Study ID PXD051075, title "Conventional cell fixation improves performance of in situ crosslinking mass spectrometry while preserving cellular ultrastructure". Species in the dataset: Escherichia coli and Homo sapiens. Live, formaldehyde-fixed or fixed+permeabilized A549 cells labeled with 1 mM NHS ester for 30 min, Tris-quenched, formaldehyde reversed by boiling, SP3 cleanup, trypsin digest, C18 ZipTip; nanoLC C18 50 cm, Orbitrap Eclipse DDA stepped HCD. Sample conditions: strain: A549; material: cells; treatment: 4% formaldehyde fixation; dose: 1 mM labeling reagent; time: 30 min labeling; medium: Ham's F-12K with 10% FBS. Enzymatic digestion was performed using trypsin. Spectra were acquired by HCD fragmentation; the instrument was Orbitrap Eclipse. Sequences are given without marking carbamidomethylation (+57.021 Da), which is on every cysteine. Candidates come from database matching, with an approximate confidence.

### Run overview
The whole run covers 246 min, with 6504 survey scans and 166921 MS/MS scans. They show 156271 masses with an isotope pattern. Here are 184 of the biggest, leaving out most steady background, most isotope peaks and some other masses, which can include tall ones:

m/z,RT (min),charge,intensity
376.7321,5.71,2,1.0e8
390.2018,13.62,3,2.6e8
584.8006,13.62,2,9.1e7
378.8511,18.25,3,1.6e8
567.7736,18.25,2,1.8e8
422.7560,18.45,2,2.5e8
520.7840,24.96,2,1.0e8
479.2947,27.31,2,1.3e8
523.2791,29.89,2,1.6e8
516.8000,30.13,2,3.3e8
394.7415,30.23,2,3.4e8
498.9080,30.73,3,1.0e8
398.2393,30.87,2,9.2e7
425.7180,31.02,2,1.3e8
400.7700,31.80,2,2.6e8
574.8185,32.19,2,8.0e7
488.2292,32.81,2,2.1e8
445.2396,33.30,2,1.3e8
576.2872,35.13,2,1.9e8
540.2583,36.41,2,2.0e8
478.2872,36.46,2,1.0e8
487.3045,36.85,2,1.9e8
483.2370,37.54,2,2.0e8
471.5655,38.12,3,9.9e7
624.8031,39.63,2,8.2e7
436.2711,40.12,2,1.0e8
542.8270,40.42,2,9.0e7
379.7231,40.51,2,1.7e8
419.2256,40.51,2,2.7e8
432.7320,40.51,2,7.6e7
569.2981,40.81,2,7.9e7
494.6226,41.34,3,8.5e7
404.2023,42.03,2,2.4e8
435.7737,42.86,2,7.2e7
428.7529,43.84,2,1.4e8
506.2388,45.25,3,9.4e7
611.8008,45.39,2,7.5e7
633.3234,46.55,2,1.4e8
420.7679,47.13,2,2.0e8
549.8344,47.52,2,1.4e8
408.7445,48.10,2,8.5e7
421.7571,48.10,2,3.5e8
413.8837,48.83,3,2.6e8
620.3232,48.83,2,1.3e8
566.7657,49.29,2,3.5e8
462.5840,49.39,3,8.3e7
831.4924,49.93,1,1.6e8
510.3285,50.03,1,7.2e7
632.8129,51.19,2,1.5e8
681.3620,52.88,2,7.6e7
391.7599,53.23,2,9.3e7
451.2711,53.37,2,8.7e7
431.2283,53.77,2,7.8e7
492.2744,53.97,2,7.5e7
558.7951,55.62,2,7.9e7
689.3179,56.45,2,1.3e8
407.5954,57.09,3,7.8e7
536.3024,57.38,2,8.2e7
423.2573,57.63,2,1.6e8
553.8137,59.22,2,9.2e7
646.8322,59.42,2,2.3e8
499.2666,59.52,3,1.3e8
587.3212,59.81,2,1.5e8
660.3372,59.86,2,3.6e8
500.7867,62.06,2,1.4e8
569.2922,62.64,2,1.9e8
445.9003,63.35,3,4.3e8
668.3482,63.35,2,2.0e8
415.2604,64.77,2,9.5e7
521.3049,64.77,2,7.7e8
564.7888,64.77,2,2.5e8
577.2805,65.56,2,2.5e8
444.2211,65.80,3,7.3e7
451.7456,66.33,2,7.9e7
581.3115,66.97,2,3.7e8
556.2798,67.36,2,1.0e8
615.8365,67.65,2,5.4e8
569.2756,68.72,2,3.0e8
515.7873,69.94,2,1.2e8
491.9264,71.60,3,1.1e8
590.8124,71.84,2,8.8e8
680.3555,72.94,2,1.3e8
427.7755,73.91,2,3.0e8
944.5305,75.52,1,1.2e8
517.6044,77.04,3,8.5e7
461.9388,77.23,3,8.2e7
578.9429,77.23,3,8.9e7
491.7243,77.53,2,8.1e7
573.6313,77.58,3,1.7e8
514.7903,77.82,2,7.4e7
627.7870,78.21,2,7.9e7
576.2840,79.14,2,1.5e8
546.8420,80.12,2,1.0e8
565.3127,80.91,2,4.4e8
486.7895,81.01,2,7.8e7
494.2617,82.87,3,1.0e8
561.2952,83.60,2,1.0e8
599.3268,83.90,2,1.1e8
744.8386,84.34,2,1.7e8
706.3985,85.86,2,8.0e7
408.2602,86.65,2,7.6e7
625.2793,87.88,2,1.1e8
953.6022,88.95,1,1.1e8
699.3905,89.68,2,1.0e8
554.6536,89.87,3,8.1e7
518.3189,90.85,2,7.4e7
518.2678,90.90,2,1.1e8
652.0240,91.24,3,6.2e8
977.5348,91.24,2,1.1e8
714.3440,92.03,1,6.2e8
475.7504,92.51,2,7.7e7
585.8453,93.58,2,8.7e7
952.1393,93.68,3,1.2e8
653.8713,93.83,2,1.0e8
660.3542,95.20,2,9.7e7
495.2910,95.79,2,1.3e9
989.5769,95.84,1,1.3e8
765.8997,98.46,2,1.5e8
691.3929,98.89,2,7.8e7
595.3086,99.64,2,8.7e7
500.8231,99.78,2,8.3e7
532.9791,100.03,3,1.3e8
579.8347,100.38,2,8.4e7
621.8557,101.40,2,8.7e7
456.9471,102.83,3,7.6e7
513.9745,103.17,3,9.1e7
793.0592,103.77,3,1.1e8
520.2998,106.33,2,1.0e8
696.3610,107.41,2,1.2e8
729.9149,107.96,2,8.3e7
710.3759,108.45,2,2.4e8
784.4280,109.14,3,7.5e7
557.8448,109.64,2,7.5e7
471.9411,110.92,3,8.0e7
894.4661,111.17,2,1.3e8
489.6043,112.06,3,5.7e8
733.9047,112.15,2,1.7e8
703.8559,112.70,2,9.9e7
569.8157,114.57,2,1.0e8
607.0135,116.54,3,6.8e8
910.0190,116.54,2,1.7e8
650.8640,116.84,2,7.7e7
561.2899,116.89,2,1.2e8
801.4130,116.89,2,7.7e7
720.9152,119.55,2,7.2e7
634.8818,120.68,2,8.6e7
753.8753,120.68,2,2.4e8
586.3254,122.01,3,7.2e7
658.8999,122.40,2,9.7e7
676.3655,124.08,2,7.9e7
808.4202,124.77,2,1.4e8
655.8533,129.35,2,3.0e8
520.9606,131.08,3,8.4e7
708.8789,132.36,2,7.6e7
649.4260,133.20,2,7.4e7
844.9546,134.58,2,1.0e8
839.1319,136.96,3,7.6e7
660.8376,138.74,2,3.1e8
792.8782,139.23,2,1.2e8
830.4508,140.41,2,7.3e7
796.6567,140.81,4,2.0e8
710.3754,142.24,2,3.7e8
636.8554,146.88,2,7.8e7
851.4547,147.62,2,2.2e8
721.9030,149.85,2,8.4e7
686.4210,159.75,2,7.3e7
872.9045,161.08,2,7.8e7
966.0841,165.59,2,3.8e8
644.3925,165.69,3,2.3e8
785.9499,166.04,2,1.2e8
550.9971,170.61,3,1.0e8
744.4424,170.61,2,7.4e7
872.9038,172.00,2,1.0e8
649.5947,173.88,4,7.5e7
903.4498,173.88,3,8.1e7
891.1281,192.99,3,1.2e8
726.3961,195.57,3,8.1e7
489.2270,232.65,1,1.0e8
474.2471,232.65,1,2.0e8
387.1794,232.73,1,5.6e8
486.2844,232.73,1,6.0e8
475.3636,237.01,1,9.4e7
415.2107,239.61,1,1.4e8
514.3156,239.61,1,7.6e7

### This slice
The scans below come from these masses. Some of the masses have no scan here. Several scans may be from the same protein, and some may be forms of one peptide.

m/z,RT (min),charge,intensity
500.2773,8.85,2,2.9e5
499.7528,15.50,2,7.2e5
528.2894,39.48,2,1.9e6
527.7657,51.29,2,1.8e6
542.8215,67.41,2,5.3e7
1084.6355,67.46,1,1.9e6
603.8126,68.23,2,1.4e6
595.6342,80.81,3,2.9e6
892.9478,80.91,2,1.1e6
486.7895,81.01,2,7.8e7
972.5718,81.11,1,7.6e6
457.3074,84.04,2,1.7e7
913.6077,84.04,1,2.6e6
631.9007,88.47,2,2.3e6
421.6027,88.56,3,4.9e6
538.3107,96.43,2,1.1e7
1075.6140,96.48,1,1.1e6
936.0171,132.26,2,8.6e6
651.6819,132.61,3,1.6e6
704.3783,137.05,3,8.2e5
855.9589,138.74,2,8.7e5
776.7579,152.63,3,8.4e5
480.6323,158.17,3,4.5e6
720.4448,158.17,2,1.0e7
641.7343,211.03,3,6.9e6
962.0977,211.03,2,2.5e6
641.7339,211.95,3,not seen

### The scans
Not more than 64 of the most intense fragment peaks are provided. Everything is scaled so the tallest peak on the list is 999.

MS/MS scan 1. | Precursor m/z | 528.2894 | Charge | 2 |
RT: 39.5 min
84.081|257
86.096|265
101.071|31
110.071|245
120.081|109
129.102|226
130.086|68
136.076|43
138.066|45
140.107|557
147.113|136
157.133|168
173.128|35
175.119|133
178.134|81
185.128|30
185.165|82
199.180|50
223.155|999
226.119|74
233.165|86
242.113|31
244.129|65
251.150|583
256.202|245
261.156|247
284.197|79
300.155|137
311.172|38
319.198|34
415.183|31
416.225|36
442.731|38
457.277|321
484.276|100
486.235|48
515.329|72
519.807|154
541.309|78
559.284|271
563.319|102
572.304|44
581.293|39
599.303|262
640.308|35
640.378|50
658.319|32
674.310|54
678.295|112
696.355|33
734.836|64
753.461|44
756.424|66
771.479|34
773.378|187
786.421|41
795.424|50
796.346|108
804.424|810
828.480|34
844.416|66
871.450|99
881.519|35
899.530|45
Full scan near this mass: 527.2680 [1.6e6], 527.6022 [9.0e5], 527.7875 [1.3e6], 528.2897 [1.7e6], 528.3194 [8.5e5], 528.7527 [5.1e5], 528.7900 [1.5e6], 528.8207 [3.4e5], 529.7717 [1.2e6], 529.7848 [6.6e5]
Assignment: K[Propionyl]DK[Propionyl]DPVNK (55%); or [Propionyl]-KDK[Propionyl]DPVNK (30%)
Localization is not certain.
Source protein: Small ribosomal subunit protein eS25 (RPS25, P62851)
Peak annotations under the best match:
84.081	imm K-NH3
129.102	y1-H2O
130.086	y1-NH3
147.113	y1
157.133	a1
244.129	y2-NH3
261.156	y2
300.155	b2
311.172	PVN internal
415.183	DK[Propionyl]D internal
457.277	y4
484.276	b3
572.304	y5
581.293	b4-H2O
599.303	b4
696.355	b5
756.424	y6
795.424	b6
871.450	y7

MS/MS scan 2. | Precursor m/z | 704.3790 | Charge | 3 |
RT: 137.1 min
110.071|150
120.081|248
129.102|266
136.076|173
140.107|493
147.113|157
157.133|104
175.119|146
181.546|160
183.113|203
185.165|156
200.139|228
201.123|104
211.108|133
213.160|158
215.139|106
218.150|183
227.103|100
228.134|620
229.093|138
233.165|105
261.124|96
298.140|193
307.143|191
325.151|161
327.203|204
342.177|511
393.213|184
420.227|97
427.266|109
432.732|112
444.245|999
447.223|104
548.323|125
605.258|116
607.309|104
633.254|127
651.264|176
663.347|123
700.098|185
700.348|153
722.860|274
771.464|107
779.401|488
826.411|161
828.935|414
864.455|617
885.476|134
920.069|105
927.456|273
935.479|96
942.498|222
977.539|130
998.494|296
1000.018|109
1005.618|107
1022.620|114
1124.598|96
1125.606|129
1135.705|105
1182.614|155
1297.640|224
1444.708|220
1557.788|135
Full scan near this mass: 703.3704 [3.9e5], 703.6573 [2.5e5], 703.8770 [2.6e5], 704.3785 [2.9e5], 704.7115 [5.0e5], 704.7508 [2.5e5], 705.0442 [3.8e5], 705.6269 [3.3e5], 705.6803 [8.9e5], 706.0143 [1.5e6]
Assignment: LNNLVLFDK[Propionyl]ATYDKLCK (90%)
Source protein: Small ribosomal subunit protein eS25 (RPS25, P62851)
Peak annotations:
120.081	imm F
129.102	y1-H2O
136.076	imm Y
147.113	y1
185.165	LV-CO internal
200.139	a2
211.108	b2-NH3
213.160	LV internal
228.134	b2
229.093	NN internal
307.143	y2
325.151	b3-NH3
327.203	NLV internal
342.177	b3
420.227	y3
447.223	FDK[Propionyl] internal
548.323	y4
663.347	y5
722.860	y11++
779.401	y12++
826.411	y6
828.935	y13++
885.476	y14++
927.456	y7
942.498	y15++
998.494	y8
1182.614	y9
1297.640	y10
1444.708	y11
1557.788	y12

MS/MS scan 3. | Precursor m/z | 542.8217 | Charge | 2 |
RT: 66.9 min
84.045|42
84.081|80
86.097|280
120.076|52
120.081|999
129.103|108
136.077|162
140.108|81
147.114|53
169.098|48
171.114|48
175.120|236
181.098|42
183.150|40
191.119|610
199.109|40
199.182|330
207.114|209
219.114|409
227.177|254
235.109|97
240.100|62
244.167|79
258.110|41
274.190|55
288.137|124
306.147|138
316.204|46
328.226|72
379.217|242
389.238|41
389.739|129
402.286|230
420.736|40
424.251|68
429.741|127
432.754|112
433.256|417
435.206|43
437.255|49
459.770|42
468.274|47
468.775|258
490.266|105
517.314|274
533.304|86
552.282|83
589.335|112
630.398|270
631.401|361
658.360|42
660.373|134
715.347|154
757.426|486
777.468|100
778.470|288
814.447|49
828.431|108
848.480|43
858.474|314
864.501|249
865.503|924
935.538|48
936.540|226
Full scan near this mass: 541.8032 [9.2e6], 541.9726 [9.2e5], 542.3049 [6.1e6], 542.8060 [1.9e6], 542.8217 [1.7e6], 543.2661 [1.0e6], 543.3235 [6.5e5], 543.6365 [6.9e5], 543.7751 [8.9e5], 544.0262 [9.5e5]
Assignment: LITPAVVSER (99%)
Source protein: Small ribosomal subunit protein eS25 (RPS25, P62851)
Peak annotations:
84.045	imm E-H2O
86.097	imm L/I
175.120	y1
199.182	a2
227.177	b2
328.226	b3
379.217	y7++
420.736	y8-H2O++
429.741	y8++
490.266	y4
589.335	y5
660.373	y6
757.426	y7
858.474	y8
Further peaks fit a co-eluting peptide: FASFIDKVR [z=2] - b2 219.114, y2 274.190, b3 306.147, y3 402.286, y4 517.314, y5 630.398, y6 777.468, y7 864.501, y8 935.538

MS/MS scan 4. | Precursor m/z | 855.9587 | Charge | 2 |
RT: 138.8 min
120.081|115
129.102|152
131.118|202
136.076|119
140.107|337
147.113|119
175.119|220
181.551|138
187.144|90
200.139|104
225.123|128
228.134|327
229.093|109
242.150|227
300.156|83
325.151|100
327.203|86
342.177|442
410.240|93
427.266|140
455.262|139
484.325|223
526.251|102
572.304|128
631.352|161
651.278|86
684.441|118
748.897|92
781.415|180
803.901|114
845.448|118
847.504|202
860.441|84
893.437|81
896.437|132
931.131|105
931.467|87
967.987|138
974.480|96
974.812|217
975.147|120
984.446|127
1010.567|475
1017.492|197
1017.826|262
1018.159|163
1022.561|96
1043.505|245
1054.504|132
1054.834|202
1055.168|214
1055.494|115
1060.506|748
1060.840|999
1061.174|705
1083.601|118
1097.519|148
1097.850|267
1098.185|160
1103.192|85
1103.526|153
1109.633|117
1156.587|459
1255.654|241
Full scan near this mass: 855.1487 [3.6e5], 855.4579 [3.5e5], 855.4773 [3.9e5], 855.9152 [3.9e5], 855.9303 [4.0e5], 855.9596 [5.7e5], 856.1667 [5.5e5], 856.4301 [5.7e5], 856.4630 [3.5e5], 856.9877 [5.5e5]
Assignment: LNNLVLFDK[Propionyl]ATYDK at M+1 (90%)
Source protein: Small ribosomal subunit protein eS25 (RPS25, P62851)
Peak annotations:
120.081	imm F
129.102	y1-H2O
136.076	imm Y
147.113	y1
200.139	a2
228.134	b2
325.151	b3-NH3
327.203	NLV internal
342.177	b3
427.266	a4
455.262	b4
526.251	y4
781.415	y6
896.437	y7
1043.505	y8
1156.587	y9
1255.654	y10

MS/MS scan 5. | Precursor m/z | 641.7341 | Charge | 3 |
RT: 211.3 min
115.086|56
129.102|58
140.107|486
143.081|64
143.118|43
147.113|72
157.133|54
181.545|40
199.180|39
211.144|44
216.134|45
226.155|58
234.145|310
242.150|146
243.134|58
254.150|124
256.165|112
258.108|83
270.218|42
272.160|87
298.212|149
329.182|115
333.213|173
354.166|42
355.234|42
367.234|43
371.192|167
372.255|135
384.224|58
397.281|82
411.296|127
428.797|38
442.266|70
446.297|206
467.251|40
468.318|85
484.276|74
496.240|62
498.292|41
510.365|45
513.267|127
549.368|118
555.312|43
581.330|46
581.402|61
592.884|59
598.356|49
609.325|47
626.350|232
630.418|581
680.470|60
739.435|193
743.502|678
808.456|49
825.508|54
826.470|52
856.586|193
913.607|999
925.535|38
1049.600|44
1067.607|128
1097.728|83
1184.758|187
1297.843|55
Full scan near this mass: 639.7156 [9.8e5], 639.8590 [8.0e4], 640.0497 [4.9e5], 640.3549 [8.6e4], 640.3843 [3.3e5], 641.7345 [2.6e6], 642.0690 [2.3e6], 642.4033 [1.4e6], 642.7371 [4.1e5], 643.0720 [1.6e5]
Assignment: AALQELLSK[Propionyl]GLIK[Propionyl]LVSK (90%)
Source protein: Small ribosomal subunit protein eS25 (RPS25, P62851)
Peak annotations:
115.086	a2
129.102	y1-H2O
143.081	b2
147.113	y1
216.134	y2-H2O
234.145	y2
242.150	LQ internal
243.134	EL internal
254.150	SK[Propionyl]-H2O internal
256.165	b3
258.108	QE internal
270.218	IK[Propionyl]-CO internal
272.160	SK[Propionyl] internal
298.212	IK[Propionyl] internal
329.182	SK[Propionyl]G internal
333.213	y3
355.234	K[Propionyl]GL internal
371.192	LQE internal
372.255	y6++
384.224	b4
397.281	K[Propionyl]LV internal
411.296	LIK[Propionyl] internal
428.797	y7++
442.266	LSK[Propionyl]G internal
446.297	y4
468.318	K[Propionyl]GLI internal
484.276	LQEL internal
496.240	b5-NH3
510.365	IK[Propionyl]LV internal
513.267	b5
549.368	y9++
592.884	y10++
598.356	a6
609.325	b6-NH3
626.350	b6
630.418	y5
739.435	b7
743.502	y6
808.456	b8-H2O
825.508	y14-H2O++
826.470	b8
856.586	y7
913.607	y8
1049.600	b10-H2O
1067.607	b10
1097.728	y9
1184.758	y10
1297.843	y11

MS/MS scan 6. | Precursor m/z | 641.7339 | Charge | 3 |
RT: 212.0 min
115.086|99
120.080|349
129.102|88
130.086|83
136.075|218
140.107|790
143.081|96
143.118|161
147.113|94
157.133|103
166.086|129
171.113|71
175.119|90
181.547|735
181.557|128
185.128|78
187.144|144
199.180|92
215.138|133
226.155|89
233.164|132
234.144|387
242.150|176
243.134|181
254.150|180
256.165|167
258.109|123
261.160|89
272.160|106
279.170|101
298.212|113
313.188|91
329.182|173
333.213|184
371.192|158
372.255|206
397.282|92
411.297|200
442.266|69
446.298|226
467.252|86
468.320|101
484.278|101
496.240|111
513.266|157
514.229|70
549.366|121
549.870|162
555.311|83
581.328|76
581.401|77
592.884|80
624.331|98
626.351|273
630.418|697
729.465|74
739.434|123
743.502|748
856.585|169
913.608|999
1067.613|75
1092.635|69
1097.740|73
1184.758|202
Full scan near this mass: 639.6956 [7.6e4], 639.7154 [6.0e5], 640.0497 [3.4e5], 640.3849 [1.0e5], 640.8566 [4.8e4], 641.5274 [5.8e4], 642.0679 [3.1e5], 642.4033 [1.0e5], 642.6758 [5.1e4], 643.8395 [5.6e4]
The same precursor as scan 5. Recurring here: that scan's y5, y6, y6++, y7, y8, y9++, y10 and y10++.
Assignment: AALQELLSK[Propionyl]GLIK[Propionyl]LVSK (90%)
Source protein: Small ribosomal subunit protein eS25 (RPS25, P62851)
Peak annotations:
115.086	a2
129.102	y1-H2O
130.086	y1-NH3
143.081	b2
143.118	GL-CO internal
147.113	y1
157.133	AL-CO internal
171.113	GL internal
185.128	AL internal
215.138	y4-NH3++
234.144	y2
242.150	LQ internal
243.134	EL internal
254.150	SK[Propionyl]-H2O internal
256.165	b3
258.109	QE internal
272.160	SK[Propionyl] internal
298.212	IK[Propionyl] internal
313.188	ALQ internal
329.182	SK[Propionyl]G internal
333.213	y3
371.192	LQE internal
372.255	y6++
397.282	K[Propionyl]LV internal
411.297	LIK[Propionyl] internal
442.266	LSK[Propionyl]G internal
446.298	y4
468.320	K[Propionyl]GLI internal
484.278	LQEL internal
496.240	b5-NH3
513.266	b5
549.366	y9++
549.870	y9++ 13C
592.884	y10++
626.351	b6
630.418	y5
739.434	b7
743.502	y6
856.585	y7
913.608	y8
1067.613	b10
1184.758	y10

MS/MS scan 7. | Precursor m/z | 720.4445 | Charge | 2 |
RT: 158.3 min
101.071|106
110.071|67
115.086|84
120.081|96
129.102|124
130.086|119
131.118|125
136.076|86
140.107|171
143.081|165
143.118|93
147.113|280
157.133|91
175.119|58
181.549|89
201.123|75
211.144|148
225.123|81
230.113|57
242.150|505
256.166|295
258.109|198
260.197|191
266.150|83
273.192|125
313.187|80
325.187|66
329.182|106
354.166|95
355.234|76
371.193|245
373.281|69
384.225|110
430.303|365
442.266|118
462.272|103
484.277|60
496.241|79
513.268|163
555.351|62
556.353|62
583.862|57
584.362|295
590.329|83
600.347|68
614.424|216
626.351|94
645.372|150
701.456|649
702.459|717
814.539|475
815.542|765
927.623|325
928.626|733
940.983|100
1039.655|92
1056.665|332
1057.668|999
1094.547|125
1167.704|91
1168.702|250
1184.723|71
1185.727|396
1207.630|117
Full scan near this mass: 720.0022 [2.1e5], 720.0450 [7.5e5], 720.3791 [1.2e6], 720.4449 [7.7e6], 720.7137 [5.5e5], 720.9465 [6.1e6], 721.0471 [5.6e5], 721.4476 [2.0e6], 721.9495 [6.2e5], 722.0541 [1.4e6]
Against scan 6, this peptide measures about 483.31 Da lighter. Recurring here: that scan's b2, b3, b5, b6 and y1. Shifted by that mass: scan 6's y6 to 260.197 (y2 here), y7 to 373.281 (y3 here), y8 to 430.303 (y4 here), y10 to 701.456 (y6 here).
Assignment: AALQELLSK[Propionyl]GLIK (90%)
Source protein: Small ribosomal subunit protein eS25 (RPS25, P62851)
Peak annotations:
101.071	imm Q
115.086	a2
129.102	y1-H2O
130.086	y1-NH3
143.081	b2
147.113	y1
256.166	b3
260.197	y2
313.187	ALQ internal
329.182	SK[Propionyl]G internal
355.234	K[Propionyl]GL internal
371.193	LQE internal
373.281	y3
384.225	b4
430.303	y4
442.266	LSK[Propionyl]G internal
484.277	LQEL internal
496.241	b5-NH3
513.268	b5
583.862	y10-H2O++
614.424	y5
626.351	b6
701.456	y6
814.539	y7
927.623	y8
1056.665	y9
1167.704	y10-NH3
1184.723	y10

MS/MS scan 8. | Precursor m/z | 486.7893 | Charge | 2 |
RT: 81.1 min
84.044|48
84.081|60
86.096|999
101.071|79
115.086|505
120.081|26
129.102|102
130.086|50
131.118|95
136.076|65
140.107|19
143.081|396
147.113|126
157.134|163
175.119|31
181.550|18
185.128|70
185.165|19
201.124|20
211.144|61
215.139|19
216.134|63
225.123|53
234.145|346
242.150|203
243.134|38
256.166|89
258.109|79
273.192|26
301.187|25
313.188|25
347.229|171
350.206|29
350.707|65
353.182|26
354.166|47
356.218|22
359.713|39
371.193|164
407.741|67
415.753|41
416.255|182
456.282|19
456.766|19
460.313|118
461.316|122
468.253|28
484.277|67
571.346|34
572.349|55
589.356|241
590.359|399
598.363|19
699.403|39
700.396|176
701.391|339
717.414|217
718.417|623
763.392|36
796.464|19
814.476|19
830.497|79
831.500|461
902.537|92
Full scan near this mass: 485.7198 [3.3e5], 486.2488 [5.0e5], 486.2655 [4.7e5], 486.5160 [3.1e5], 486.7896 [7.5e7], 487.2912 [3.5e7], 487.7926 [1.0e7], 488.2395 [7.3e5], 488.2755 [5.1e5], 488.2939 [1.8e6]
Relative to scan 7, this peptide measures about 467.31 Da lighter. Shared peaks include scan 7's b2, b3 and y1. Shifted by that mass: scan 7's y6 to 234.145 (y2 here), y7 to 347.229 (y3 here), y8 to 460.313 (y4 here), y9 to 589.356 (y5 here), y10 to 717.414 (y6 here).
Assignment: AALQELLSK (99%)
Source protein: Small ribosomal subunit protein eS25 (RPS25, P62851)
Peak annotations:
84.044	imm E-H2O
84.081	imm K-NH3
86.096	imm L/I
101.071	imm Q
115.086	a2
129.102	y1-H2O
130.086	y1-NH3
143.081	b2
147.113	y1
157.134	AL-CO internal
185.128	AL internal
201.124	LS internal
215.139	EL-CO internal
216.134	y2-H2O
225.123	EL-H2O internal
234.145	y2
242.150	LQ internal
243.134	EL internal
256.166	b3
258.109	QE internal
313.188	ALQ internal
347.229	y3
350.206	y6-H2O++
353.182	LQE-H2O internal
356.218	ELL internal
371.193	LQE internal
415.753	y7++
460.313	y4
484.277	LQEL internal
571.346	y5-H2O
589.356	y5
699.403	y6-H2O
717.414	y6
830.497	y7

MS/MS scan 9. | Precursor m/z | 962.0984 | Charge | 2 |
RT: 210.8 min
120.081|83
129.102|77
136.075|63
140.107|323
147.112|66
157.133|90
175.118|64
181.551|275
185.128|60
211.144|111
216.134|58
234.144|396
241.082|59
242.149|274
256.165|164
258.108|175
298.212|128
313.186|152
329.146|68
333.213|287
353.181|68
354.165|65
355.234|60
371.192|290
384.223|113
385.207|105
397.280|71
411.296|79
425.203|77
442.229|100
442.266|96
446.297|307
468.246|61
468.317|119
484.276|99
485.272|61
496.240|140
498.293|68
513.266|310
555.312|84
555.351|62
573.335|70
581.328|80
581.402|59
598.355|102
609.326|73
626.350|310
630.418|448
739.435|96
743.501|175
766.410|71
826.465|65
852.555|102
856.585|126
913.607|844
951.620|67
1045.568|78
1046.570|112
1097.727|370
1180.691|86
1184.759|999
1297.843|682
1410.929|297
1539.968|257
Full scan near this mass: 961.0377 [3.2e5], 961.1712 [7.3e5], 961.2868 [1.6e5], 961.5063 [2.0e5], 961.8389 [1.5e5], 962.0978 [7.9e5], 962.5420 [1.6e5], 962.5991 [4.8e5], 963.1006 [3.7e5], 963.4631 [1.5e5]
Same neutral mass as scan 5, in a different charge state. Recurring here: scan 5's y4, y5, y6, y7, y8, y9, y10 and y11.
Assignment: AALQELLSK[Propionyl]GLIK[Propionyl]LVSK (90%)
Source protein: Small ribosomal subunit protein eS25 (RPS25, P62851)
Peak annotations:
129.102	y1-H2O
147.112	y1
157.133	AL-CO internal
185.128	AL internal
216.134	y2-H2O
234.144	y2
242.149	LQ internal
256.165	b3
258.108	QE internal
298.212	IK[Propionyl] internal
313.186	ALQ internal
333.213	y3
353.181	LQE-H2O internal
355.234	K[Propionyl]GL internal
371.192	LQE internal
384.223	b4
397.280	K[Propionyl]LV internal
411.296	LIK[Propionyl] internal
442.229	ALQE internal
442.266	LSK[Propionyl]G internal
446.297	y4
468.317	K[Propionyl]GLI internal
484.276	LQEL internal
485.272	a5
496.240	b5-NH3
513.266	b5
598.355	a6
609.326	b6-NH3
626.350	b6
630.418	y5
739.435	b7
743.501	y6
826.465	b8
856.585	y7
913.607	y8
1097.727	y9
1180.691	b11
1184.759	y10
1297.843	y11
1410.929	y12
1539.968	y13

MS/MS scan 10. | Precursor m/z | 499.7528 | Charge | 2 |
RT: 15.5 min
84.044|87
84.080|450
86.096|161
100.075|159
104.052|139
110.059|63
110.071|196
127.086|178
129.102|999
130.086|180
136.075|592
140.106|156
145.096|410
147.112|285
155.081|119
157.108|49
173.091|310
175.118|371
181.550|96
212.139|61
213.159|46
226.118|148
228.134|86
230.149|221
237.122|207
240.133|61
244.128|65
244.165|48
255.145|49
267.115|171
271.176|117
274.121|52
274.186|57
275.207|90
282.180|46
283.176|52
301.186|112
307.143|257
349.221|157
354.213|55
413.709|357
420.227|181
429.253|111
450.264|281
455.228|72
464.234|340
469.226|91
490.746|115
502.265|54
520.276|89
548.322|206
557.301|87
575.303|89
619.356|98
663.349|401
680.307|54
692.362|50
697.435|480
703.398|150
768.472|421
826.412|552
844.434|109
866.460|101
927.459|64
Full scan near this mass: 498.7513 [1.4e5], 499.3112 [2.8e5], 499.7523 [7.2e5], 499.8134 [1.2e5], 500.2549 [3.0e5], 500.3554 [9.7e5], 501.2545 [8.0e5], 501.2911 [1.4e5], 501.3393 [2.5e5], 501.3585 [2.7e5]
Compared with scan 2, this peptide measures about 1112.62 Da lighter. Shared peaks include that scan's y1, y2, y3, y4, y5, y6 and y7.
Assignment: ATYDKLCK (99%)
Source protein: Small ribosomal subunit protein eS25 (RPS25, P62851)
Peak annotations:
84.080	imm K-NH3
86.096	imm L/I
129.102	y1-H2O
130.086	y1-NH3
136.075	imm Y
145.096	a2
147.112	y1
155.081	b2-H2O
173.091	b2
307.143	y2
413.709	y6++
420.227	y3
455.228	y7-H2O++
464.234	y7++
490.746	prec-H2O++
520.276	YDKL internal
548.322	y4
663.349	y5
692.362	b6
826.412	y6
927.459	y7

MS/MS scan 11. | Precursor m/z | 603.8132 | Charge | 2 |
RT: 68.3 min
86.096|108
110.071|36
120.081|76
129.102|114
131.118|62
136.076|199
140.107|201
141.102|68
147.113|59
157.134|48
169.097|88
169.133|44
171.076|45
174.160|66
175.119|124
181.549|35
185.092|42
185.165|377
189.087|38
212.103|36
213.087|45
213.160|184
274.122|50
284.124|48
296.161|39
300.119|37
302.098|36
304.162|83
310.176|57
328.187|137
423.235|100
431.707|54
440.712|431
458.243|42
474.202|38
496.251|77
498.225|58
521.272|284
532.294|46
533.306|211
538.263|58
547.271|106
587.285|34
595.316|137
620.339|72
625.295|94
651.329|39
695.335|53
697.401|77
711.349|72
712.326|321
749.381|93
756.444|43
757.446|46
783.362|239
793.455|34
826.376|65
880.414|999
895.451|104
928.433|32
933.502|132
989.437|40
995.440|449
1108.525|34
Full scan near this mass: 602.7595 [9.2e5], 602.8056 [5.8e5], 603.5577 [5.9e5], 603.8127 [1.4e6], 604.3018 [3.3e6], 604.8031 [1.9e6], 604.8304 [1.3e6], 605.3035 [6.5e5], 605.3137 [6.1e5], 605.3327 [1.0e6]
Assignment: LCK[Propionyl]EVPNYK (90%)
Source protein: Small ribosomal subunit protein eS25 (RPS25, P62851)
Peak annotations:
86.096	imm L/I
129.102	y1-H2O
136.076	imm Y
147.113	y1
274.122	b2
310.176	y2
440.712	b7-NH3++
458.243	b3
474.202	CK[Propionyl]E internal
521.272	y4
538.263	y8-H2O++
547.271	y8++
587.285	b4
620.339	y5
749.381	y6
880.414	b7-NH3
933.502	y7

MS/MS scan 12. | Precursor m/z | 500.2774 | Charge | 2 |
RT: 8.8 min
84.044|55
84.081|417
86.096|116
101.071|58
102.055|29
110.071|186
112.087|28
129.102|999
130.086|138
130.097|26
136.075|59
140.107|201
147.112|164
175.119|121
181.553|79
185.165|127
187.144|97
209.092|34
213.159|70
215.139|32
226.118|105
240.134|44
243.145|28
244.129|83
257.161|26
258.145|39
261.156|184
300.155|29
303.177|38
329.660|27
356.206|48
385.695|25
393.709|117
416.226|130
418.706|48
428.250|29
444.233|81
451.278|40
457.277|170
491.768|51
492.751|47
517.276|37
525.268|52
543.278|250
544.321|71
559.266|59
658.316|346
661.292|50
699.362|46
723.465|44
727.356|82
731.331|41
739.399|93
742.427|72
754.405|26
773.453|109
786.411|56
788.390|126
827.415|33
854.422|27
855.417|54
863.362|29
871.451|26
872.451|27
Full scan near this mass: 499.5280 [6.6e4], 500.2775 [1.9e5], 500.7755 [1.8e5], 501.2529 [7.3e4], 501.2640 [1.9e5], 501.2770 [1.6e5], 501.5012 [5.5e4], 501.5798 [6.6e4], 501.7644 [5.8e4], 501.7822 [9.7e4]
Assignment: KDK[Propionyl]DPVNK (85%)
Source protein: Small ribosomal subunit protein eS25 (RPS25, P62851)
Peak annotations:
84.081	imm K-NH3
129.102	y1-H2O
130.086	y1-NH3
147.112	y1
226.118	b2-H2O
243.145	y2-H2O
244.129	b2
261.156	y2
428.250	b3
457.277	y4
491.768	prec-NH3++
525.268	b4-H2O
543.278	b4
739.399	b6
854.422	y7-NH3
871.451	y7
872.451	y7 13C

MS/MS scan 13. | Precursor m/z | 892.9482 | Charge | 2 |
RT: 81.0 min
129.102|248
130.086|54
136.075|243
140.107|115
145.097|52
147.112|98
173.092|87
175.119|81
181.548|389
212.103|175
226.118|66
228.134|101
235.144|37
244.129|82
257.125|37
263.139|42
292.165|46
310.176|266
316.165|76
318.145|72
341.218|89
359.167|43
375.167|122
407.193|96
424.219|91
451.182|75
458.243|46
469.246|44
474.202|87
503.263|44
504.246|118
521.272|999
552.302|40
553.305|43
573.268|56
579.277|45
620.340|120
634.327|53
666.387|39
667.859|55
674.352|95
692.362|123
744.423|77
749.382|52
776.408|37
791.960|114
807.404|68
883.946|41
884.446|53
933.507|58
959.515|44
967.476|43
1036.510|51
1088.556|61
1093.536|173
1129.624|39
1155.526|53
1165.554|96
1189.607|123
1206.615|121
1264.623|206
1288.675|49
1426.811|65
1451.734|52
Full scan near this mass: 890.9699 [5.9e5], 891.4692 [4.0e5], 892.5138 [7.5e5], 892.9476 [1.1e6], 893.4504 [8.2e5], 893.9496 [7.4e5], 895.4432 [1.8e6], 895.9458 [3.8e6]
Compared with scan 11, this peptide measures about 578.27 Da heavier. Recurring here: that scan's y1, y2, y4, y5, y6 and y7. Shifted by that mass: that scan's b3 to 1036.510 (b8 here), b4 to 1165.554 (b9 here).
Assignment: ATYDKLCK[Propionyl]EVPNYK (90%)
Source protein: Small ribosomal subunit protein eS25 (RPS25, P62851)
Peak annotations:
129.102	y1-H2O
130.086	y1-NH3
136.075	imm Y
145.097	a2
147.112	y1
173.092	b2
212.103	PN internal
244.129	DK internal
292.165	y2-H2O
310.176	y2
318.145	b3-H2O
375.167	PNY internal
407.193	y3-NH3
424.219	y3
451.182	b4
458.243	LCK[Propionyl] internal
474.202	CK[Propionyl]E internal
503.263	y4-H2O
504.246	y4-NH3
521.272	y4
573.268	CK[Propionyl]EV internal
579.277	b5
620.340	y5
667.859	y10++
674.352	b6-H2O
692.362	b6
749.382	y6
883.946	prec-H2O++
884.446	prec-H2O++ 13C
933.507	y7
1036.510	b8
1093.536	y8
1165.554	b9
1206.615	y9
1264.623	b10

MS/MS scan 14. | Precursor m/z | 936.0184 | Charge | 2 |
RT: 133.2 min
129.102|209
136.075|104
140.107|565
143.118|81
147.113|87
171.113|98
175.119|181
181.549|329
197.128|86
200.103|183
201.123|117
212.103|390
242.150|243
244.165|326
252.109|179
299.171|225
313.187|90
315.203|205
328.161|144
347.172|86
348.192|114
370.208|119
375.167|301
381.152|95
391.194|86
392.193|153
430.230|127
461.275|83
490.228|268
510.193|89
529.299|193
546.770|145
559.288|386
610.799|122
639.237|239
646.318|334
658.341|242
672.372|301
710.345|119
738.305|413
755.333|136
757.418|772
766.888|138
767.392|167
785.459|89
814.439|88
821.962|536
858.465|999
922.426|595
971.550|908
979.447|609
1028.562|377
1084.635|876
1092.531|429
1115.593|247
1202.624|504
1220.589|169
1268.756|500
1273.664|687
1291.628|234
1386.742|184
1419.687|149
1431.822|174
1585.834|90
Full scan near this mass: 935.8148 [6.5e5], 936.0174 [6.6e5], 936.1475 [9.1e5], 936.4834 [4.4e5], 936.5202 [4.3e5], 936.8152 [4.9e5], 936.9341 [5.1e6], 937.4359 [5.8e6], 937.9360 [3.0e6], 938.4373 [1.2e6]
Relative to scan 3, the neutral mass is about 786.39 Da heavier. Recurring here: that scan's y1, y7 and y8.
Assignment: EVPNYK[Propionyl]LITPAVVSER (90%)
Source protein: Small ribosomal subunit protein eS25 (RPS25, P62851)
Peak annotations:
136.075	imm Y
175.119	y1
201.123	a2
375.167	PNY internal
391.194	y3
461.275	YK[Propionyl]L internal
559.288	PNYK[Propionyl] internal
672.372	PNYK[Propionyl]L internal
757.418	y7
785.459	PNYK[Propionyl]LI internal
821.962	y14++
858.465	y8
971.550	y9
1084.635	y10
1268.756	y11
1431.822	y12

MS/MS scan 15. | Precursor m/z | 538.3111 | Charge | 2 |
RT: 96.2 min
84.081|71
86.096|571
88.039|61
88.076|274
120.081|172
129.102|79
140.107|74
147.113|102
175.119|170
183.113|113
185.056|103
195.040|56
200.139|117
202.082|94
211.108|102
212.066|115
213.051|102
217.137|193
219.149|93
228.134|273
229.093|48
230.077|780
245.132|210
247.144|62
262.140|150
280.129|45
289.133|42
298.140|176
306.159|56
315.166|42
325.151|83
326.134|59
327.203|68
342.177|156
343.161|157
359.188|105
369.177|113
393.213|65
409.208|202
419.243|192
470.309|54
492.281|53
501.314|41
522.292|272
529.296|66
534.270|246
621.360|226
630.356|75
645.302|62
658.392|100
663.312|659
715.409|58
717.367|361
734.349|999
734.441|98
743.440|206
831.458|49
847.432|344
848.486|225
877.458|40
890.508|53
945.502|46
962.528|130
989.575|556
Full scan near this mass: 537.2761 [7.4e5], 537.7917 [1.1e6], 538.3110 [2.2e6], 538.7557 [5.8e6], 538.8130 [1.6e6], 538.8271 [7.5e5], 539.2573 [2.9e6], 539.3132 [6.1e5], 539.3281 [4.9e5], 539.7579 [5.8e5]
Against scan 2, the neutral mass is about 1035.51 Da lighter. The peaks in common include scan 2's b2, b3 and y1. Moved by the same mass: scan 2's y10 to 262.140 (y2 here), y11 to 409.208 (y3 here), y12 to 522.292 (y4 here).
Assignment: LNNLVLFDK (99%)
Source protein: Small ribosomal subunit protein eS25 (RPS25, P62851)
Peak annotations:
84.081	imm K-NH3
86.096	imm L/I
88.039	imm D
120.081	imm F
129.102	y1-H2O
147.113	y1
200.139	a2
211.108	b2-NH3
228.134	b2
262.140	y2
325.151	b3-NH3
327.203	NLV internal
342.177	b3
409.208	y3
522.292	y4
621.360	y5
734.441	y6
831.458	y7-NH3
848.486	y7
945.502	y8-NH3
962.528	y8
Further peaks fit a co-eluting peptide: DNLAEDIMR [z=2] - y1 175.119, b2 230.077, y2 306.159, b3 343.161, y3 419.243, y4 534.270, y5 663.312, y6 734.349, y7 847.432

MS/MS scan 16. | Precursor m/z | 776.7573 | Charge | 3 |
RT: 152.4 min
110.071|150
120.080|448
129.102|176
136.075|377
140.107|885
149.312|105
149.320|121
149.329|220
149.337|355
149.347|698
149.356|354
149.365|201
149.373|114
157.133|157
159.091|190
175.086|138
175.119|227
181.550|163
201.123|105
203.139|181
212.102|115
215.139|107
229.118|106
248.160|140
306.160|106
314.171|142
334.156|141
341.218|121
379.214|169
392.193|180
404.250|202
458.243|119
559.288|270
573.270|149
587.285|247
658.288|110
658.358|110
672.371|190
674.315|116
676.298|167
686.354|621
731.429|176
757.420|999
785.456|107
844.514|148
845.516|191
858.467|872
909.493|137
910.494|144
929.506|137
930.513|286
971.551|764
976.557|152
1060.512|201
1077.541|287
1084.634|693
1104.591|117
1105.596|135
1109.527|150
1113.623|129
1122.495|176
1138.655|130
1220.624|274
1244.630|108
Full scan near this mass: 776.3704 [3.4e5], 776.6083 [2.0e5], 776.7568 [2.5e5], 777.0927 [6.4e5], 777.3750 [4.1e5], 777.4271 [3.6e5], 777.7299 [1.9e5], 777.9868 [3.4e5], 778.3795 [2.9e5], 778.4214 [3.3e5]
Against scan 14, the neutral mass is about 457.23 Da heavier. Shared peaks include scan 14's y1, y7, y8, y9 and y10.
Assignment: LCK[Propionyl]EVPNYK[Propionyl]LITPAVVSER (80%)
Source protein: Small ribosomal subunit protein eS25 (RPS25, P62851), if the peptide is right
Peak annotations:
136.075	imm Y
175.119	y1
379.214	y7++
458.243	b3
559.288	a4
573.270	CK[Propionyl]EV internal
587.285	b4
658.358	a5
672.371	PNYK[Propionyl]L internal
686.354	b5
757.420	y7
785.456	PNYK[Propionyl]LI internal
858.467	y8
971.551	y9
1060.512	b8
1084.634	y10
1244.630	b9

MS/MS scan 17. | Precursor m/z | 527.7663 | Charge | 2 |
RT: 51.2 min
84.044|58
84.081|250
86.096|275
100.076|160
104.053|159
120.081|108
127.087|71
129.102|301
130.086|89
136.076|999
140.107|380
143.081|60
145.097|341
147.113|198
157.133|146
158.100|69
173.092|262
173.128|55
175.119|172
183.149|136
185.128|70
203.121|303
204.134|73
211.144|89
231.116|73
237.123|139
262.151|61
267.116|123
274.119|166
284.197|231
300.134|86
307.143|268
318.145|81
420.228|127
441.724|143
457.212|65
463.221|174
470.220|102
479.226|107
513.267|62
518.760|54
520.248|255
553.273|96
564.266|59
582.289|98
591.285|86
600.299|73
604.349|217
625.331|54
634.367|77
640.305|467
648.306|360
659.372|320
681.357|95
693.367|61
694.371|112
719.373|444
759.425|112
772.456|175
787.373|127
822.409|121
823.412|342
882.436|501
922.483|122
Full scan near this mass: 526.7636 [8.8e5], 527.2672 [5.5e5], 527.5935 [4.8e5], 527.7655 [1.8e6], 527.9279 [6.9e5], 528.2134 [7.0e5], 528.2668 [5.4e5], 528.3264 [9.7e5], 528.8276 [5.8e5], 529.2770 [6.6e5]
Compared with scan 10, the neutral mass is about 56.03 Da heavier. The peaks in common include scan 10's b2, y1, y2 and y3. Moved by the same mass, divided by the ion's charge: that scan's y4 to 604.349, y5 to 719.373, y6 to 882.436, y6++ to 441.724.
Assignment: ATYDK[Propionyl]LCK (90%)
Source protein: Small ribosomal subunit protein eS25 (RPS25, P62851)
Peak annotations:
84.081	imm K-NH3
86.096	imm L/I
129.102	y1-H2O
130.086	y1-NH3
136.076	imm Y
145.097	a2
147.113	y1
173.092	b2
307.143	y2
318.145	b3-H2O
420.228	y3
441.724	y6++
463.221	YDK[Propionyl] internal
518.760	prec-H2O++
564.266	TYDK[Propionyl] internal
604.349	y4
719.373	y5
882.436	y6

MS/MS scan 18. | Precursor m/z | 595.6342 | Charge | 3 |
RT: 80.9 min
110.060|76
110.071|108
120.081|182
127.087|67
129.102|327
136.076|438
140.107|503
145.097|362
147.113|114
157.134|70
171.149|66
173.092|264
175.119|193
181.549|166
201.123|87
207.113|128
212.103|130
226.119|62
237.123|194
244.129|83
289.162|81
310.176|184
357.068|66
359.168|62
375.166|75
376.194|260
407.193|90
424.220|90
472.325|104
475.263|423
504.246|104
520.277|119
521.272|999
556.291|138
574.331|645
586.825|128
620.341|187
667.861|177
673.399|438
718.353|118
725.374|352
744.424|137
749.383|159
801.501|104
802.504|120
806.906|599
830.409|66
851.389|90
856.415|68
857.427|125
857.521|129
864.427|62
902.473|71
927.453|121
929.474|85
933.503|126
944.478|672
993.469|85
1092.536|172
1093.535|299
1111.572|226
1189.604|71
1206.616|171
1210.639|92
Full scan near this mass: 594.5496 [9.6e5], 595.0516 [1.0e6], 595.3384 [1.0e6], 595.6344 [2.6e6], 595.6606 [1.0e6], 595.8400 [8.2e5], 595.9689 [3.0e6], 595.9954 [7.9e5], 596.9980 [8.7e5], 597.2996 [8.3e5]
The same neutral mass as scan 13, at another charge and at about the same time. Recurring here: that scan's y3, y4, y5, y6, y7, y8, y9 and y10++.
Assignment: ATYDKLCK[Propionyl]EVPNYK (90%)
Source protein: Small ribosomal subunit protein eS25 (RPS25, P62851)
Peak annotations:
129.102	y1-H2O
136.076	imm Y
145.097	a2
147.113	y1
173.092	b2
310.176	y2
375.166	PNY internal
407.193	y3-NH3
424.220	y3
504.246	y4-NH3
520.277	YDKL internal
521.272	y4
620.341	y5
667.861	y10++
725.374	y11++
749.383	y6
806.906	y12++
857.427	y13++
933.503	y7
1093.535	y8
1206.616	y9

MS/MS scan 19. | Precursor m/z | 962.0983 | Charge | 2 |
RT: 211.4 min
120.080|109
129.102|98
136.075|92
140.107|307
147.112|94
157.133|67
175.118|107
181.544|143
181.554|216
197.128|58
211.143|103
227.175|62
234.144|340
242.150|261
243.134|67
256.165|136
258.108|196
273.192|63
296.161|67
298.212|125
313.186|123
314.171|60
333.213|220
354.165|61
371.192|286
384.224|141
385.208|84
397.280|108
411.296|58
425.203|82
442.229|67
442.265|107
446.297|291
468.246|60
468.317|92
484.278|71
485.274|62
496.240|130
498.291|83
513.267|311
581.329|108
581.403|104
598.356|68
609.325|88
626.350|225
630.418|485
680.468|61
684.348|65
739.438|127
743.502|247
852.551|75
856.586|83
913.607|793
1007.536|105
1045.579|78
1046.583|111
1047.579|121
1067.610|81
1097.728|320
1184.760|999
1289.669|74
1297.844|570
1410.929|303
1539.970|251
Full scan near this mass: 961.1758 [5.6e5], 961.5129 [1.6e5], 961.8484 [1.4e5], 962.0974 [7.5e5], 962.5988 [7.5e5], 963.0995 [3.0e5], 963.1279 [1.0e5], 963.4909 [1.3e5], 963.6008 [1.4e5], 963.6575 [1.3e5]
Same precursor as scan 9. Shared peaks include that scan's y6, y7, y8, y9, y10, y11, y12 and y13.
Assignment: AALQELLSK[Propionyl]GLIK[Propionyl]LVSK (90%)
Source protein: Small ribosomal subunit protein eS25 (RPS25, P62851)
Peak annotations:
129.102	y1-H2O
147.112	y1
227.175	LL internal
234.144	y2
242.150	LQ internal
243.134	EL internal
256.165	b3
258.108	QE internal
298.212	IK[Propionyl] internal
313.186	ALQ internal
333.213	y3
371.192	LQE internal
384.224	b4
397.280	K[Propionyl]LV internal
411.296	LIK[Propionyl] internal
442.229	ALQE internal
442.265	LSK[Propionyl]G internal
446.297	y4
468.317	K[Propionyl]GLI internal
484.278	LQEL internal
485.274	a5
496.240	b5-NH3
513.267	b5
598.356	a6
609.325	b6-NH3
626.350	b6
630.418	y5
739.438	b7
743.502	y6
856.586	y7
913.607	y8
1067.610	b10
1097.728	y9
1184.760	y10
1297.844	y11
1410.929	y12
1539.970	y13

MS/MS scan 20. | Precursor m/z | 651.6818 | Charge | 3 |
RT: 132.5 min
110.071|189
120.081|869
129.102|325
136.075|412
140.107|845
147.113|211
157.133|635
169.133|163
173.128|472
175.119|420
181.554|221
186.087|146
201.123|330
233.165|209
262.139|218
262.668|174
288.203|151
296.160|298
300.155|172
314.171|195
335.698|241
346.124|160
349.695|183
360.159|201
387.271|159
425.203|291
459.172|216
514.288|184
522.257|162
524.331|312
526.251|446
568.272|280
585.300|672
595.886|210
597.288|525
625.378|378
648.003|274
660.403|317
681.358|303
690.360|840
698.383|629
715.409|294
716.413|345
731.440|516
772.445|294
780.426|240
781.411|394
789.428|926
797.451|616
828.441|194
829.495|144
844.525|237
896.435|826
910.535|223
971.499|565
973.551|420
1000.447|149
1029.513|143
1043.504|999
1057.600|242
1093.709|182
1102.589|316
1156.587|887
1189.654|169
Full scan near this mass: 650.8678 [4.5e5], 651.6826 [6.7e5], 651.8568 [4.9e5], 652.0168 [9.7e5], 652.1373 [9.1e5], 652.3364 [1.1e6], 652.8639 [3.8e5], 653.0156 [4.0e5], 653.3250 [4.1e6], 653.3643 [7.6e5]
Assignment: DKLNNLVLFDK[Propionyl]ATYDK (90%)
Source protein: Small ribosomal subunit protein eS25 (RPS25, P62851)
Peak annotations:
120.081	imm F
129.102	y1-H2O
136.075	imm Y
147.113	y1
262.139	y2
300.155	DK[Propionyl] internal
349.695	b6++
425.203	y3
522.257	y8++
526.251	y4
568.272	b5-NH3
585.300	b5
597.288	y5
681.358	b6-NH3
698.383	b6
780.426	b7-NH3
781.411	y6
797.451	b7
896.435	y7
910.535	b8
1043.504	y8
1057.600	b9
1156.587	y9

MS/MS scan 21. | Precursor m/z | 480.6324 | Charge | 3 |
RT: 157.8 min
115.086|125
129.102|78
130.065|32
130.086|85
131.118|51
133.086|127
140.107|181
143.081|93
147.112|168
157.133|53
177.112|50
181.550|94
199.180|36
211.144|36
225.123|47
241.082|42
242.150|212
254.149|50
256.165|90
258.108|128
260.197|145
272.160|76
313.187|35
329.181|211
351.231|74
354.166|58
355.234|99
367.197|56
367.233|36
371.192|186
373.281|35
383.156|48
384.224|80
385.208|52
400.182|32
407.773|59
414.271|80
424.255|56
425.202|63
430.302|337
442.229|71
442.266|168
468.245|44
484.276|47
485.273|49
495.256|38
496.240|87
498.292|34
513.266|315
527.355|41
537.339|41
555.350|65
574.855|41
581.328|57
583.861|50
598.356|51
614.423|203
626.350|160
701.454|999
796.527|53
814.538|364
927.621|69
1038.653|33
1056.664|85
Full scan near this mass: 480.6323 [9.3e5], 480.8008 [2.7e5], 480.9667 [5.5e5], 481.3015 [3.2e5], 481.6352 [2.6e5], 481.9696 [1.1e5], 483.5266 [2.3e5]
The same neutral mass as scan 7, in a different charge state and at about the same time. Recurring here: scan 7's y2, y3, y4, y5, y6, y7, y8 and y9.
Assignment: AALQELLSK[Propionyl]GLIK (90%)
Source protein: Small ribosomal subunit protein eS25 (RPS25, P62851)
Peak annotations:
115.086	a2
129.102	y1-H2O
130.086	y1-NH3
143.081	b2
147.112	y1
242.150	LQ internal
254.149	SK[Propionyl]-H2O internal
256.165	b3
258.108	QE internal
260.197	y2
272.160	SK[Propionyl] internal
313.187	ALQ internal
329.181	SK[Propionyl]G internal
351.231	y6++
355.234	K[Propionyl]GL internal
367.197	b4-NH3
371.192	LQE internal
373.281	y3
384.224	b4
407.773	y7++
430.302	y4
442.229	ALQE internal
442.266	LSK[Propionyl]G internal
484.276	LQEL internal
485.273	a5
495.256	b5-H2O
496.240	b5-NH3
513.266	b5
583.861	y10-H2O++
598.356	a6
614.423	y5
626.350	b6
701.454	y6
796.527	y7-H2O
814.538	y7
927.621	y8
1038.653	y9-H2O
1056.664	y9

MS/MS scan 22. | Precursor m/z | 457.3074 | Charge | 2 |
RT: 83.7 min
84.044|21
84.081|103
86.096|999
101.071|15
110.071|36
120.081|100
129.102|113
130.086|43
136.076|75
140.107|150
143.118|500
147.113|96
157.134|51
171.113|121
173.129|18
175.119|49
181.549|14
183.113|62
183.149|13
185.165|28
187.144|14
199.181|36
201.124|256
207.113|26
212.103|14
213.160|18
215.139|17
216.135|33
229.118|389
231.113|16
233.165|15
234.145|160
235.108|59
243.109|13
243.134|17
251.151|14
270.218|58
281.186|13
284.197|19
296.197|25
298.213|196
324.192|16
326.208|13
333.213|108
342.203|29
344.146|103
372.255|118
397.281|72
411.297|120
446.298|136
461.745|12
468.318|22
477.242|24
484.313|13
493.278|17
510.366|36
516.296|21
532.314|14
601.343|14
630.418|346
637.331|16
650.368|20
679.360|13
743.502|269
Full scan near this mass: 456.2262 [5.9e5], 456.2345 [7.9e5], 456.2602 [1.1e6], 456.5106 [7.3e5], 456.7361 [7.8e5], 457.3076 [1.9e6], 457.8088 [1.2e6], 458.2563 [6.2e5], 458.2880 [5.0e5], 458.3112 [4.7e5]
Compared with scan 6, this peptide measures about 1009.58 Da lighter. The peaks in common include scan 6's y1, y2, y3, y4, y5, y6 and y6++.
Assignment: GLIK[Propionyl]LVSK (90%)
Source protein: Small ribosomal subunit protein eS25 (RPS25, P62851)
Peak annotations:
84.081	imm K-NH3
86.096	imm L/I
129.102	y1-H2O
130.086	y1-NH3
143.118	a2
147.113	y1
171.113	b2
185.165	LV-CO internal
213.160	LV internal
215.139	y4-NH3++
216.135	y2-H2O
234.145	y2
270.218	IK[Propionyl]-CO internal
284.197	b3
298.213	IK[Propionyl] internal
333.213	y3
372.255	y6++
397.281	K[Propionyl]LV internal
411.297	LIK[Propionyl] internal
446.298	y4
468.318	b4
484.313	K[Propionyl]LVS internal
510.366	IK[Propionyl]LV internal
630.418	y5
743.502	y6

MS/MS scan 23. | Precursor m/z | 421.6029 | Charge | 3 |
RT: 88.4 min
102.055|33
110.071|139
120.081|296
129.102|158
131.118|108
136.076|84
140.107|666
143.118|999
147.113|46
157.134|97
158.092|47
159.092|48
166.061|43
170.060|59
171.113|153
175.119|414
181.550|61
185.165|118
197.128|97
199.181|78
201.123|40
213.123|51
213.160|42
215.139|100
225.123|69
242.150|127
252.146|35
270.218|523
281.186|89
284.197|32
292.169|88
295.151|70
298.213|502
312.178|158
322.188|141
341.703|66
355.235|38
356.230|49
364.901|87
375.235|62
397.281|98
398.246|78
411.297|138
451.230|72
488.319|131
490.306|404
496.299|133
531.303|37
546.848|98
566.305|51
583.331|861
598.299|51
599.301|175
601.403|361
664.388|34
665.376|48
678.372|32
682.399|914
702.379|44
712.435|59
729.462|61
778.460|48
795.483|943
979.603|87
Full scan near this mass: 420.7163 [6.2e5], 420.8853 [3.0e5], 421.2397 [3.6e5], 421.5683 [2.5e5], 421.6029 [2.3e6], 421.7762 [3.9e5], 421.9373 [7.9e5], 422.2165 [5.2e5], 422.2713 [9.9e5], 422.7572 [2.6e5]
Compared with scan 22, this peptide measures about 349.19 Da heavier. Shared peaks include scan 22's b2 and b3. Shifted by that mass: scan 22's y1 to 496.299 (y3 here), y2 to 583.331 (y4 here), y3 to 682.399 (y5 here), y4 to 795.483 (y6 here), y5 to 979.603 (y7 here).
Assignment: GLIK[Propionyl]LVSK[Propionyl]HR (90%)
Source protein: Small ribosomal subunit protein eS25 (RPS25, P62851)
Peak annotations:
110.071	imm H
143.118	a2
158.092	y1-NH3
171.113	b2
175.119	y1
185.165	LV-CO internal
213.160	LV internal
270.218	IK[Propionyl]-CO internal
284.197	b3
292.169	y4++
295.151	y2-NH3
298.213	IK[Propionyl] internal
312.178	y2
322.188	K[Propionyl]H internal
341.703	y5++
364.901	y8+++
397.281	K[Propionyl]LV internal
398.246	y6++
411.297	LIK[Propionyl] internal
490.306	y7++
496.299	y3
546.848	y8++
566.305	y4-NH3
583.331	y4
664.388	y5-H2O
665.376	y5-NH3
682.399	y5
778.460	y6-NH3
795.483	y6
979.603	y7

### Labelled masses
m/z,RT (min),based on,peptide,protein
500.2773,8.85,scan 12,KDK[Propionyl]DPVNK,RPS25
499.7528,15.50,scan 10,ATYDKLCK,RPS25
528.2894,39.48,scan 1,K[Propionyl]DK[Propionyl]DPVNK (site uncertain),RPS25
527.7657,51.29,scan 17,ATYDK[Propionyl]LCK,RPS25
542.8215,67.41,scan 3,LITPAVVSER,RPS25
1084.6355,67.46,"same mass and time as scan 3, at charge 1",LITPAVVSER,RPS25
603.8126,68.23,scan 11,LCK[Propionyl]EVPNYK,RPS25
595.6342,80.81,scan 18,ATYDKLCK[Propionyl]EVPNYK,RPS25
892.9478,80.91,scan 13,ATYDKLCK[Propionyl]EVPNYK,RPS25
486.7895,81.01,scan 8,AALQELLSK,RPS25
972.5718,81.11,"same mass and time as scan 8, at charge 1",AALQELLSK,RPS25
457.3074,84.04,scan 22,GLIK[Propionyl]LVSK,RPS25
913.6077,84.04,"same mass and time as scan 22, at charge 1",GLIK[Propionyl]LVSK,RPS25
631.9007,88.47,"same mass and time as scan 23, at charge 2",GLIK[Propionyl]LVSK[Propionyl]HR,RPS25
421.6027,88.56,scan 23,GLIK[Propionyl]LVSK[Propionyl]HR,RPS25
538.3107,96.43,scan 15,LNNLVLFDK,RPS25
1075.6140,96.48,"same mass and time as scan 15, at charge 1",LNNLVLFDK,RPS25
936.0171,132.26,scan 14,EVPNYK[Propionyl]LITPAVVSER,RPS25
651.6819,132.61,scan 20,DKLNNLVLFDK[Propionyl]ATYDK,RPS25
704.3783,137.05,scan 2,LNNLVLFDK[Propionyl]ATYDKLCK,RPS25
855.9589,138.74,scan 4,LNNLVLFDK[Propionyl]ATYDK at M+1,RPS25
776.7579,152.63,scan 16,LCK[Propionyl]EVPNYK[Propionyl]LITPAVVSER (uncertain),"RPS25, if the peptide is right"
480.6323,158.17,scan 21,AALQELLSK[Propionyl]GLIK,RPS25
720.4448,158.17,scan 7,AALQELLSK[Propionyl]GLIK,RPS25
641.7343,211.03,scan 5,AALQELLSK[Propionyl]GLIK[Propionyl]LVSK,RPS25
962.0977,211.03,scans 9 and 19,AALQELLSK[Propionyl]GLIK[Propionyl]LVSK,RPS25
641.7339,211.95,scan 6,AALQELLSK[Propionyl]GLIK[Propionyl]LVSK,RPS25

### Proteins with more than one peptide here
- Scans 1, 2, 3, 4, 5, 6, 7, 8, 9, 10, 11, 12, 13, 14, 15, 17, 18, 19, 20, 21, 22 and 23: 15 peptides of Small ribosomal subunit protein eS25 (RPS25, P62851). These scans cover residues 18-25, 42-76 and 86-104 of its 125 residues. Scan 16 may belong here too.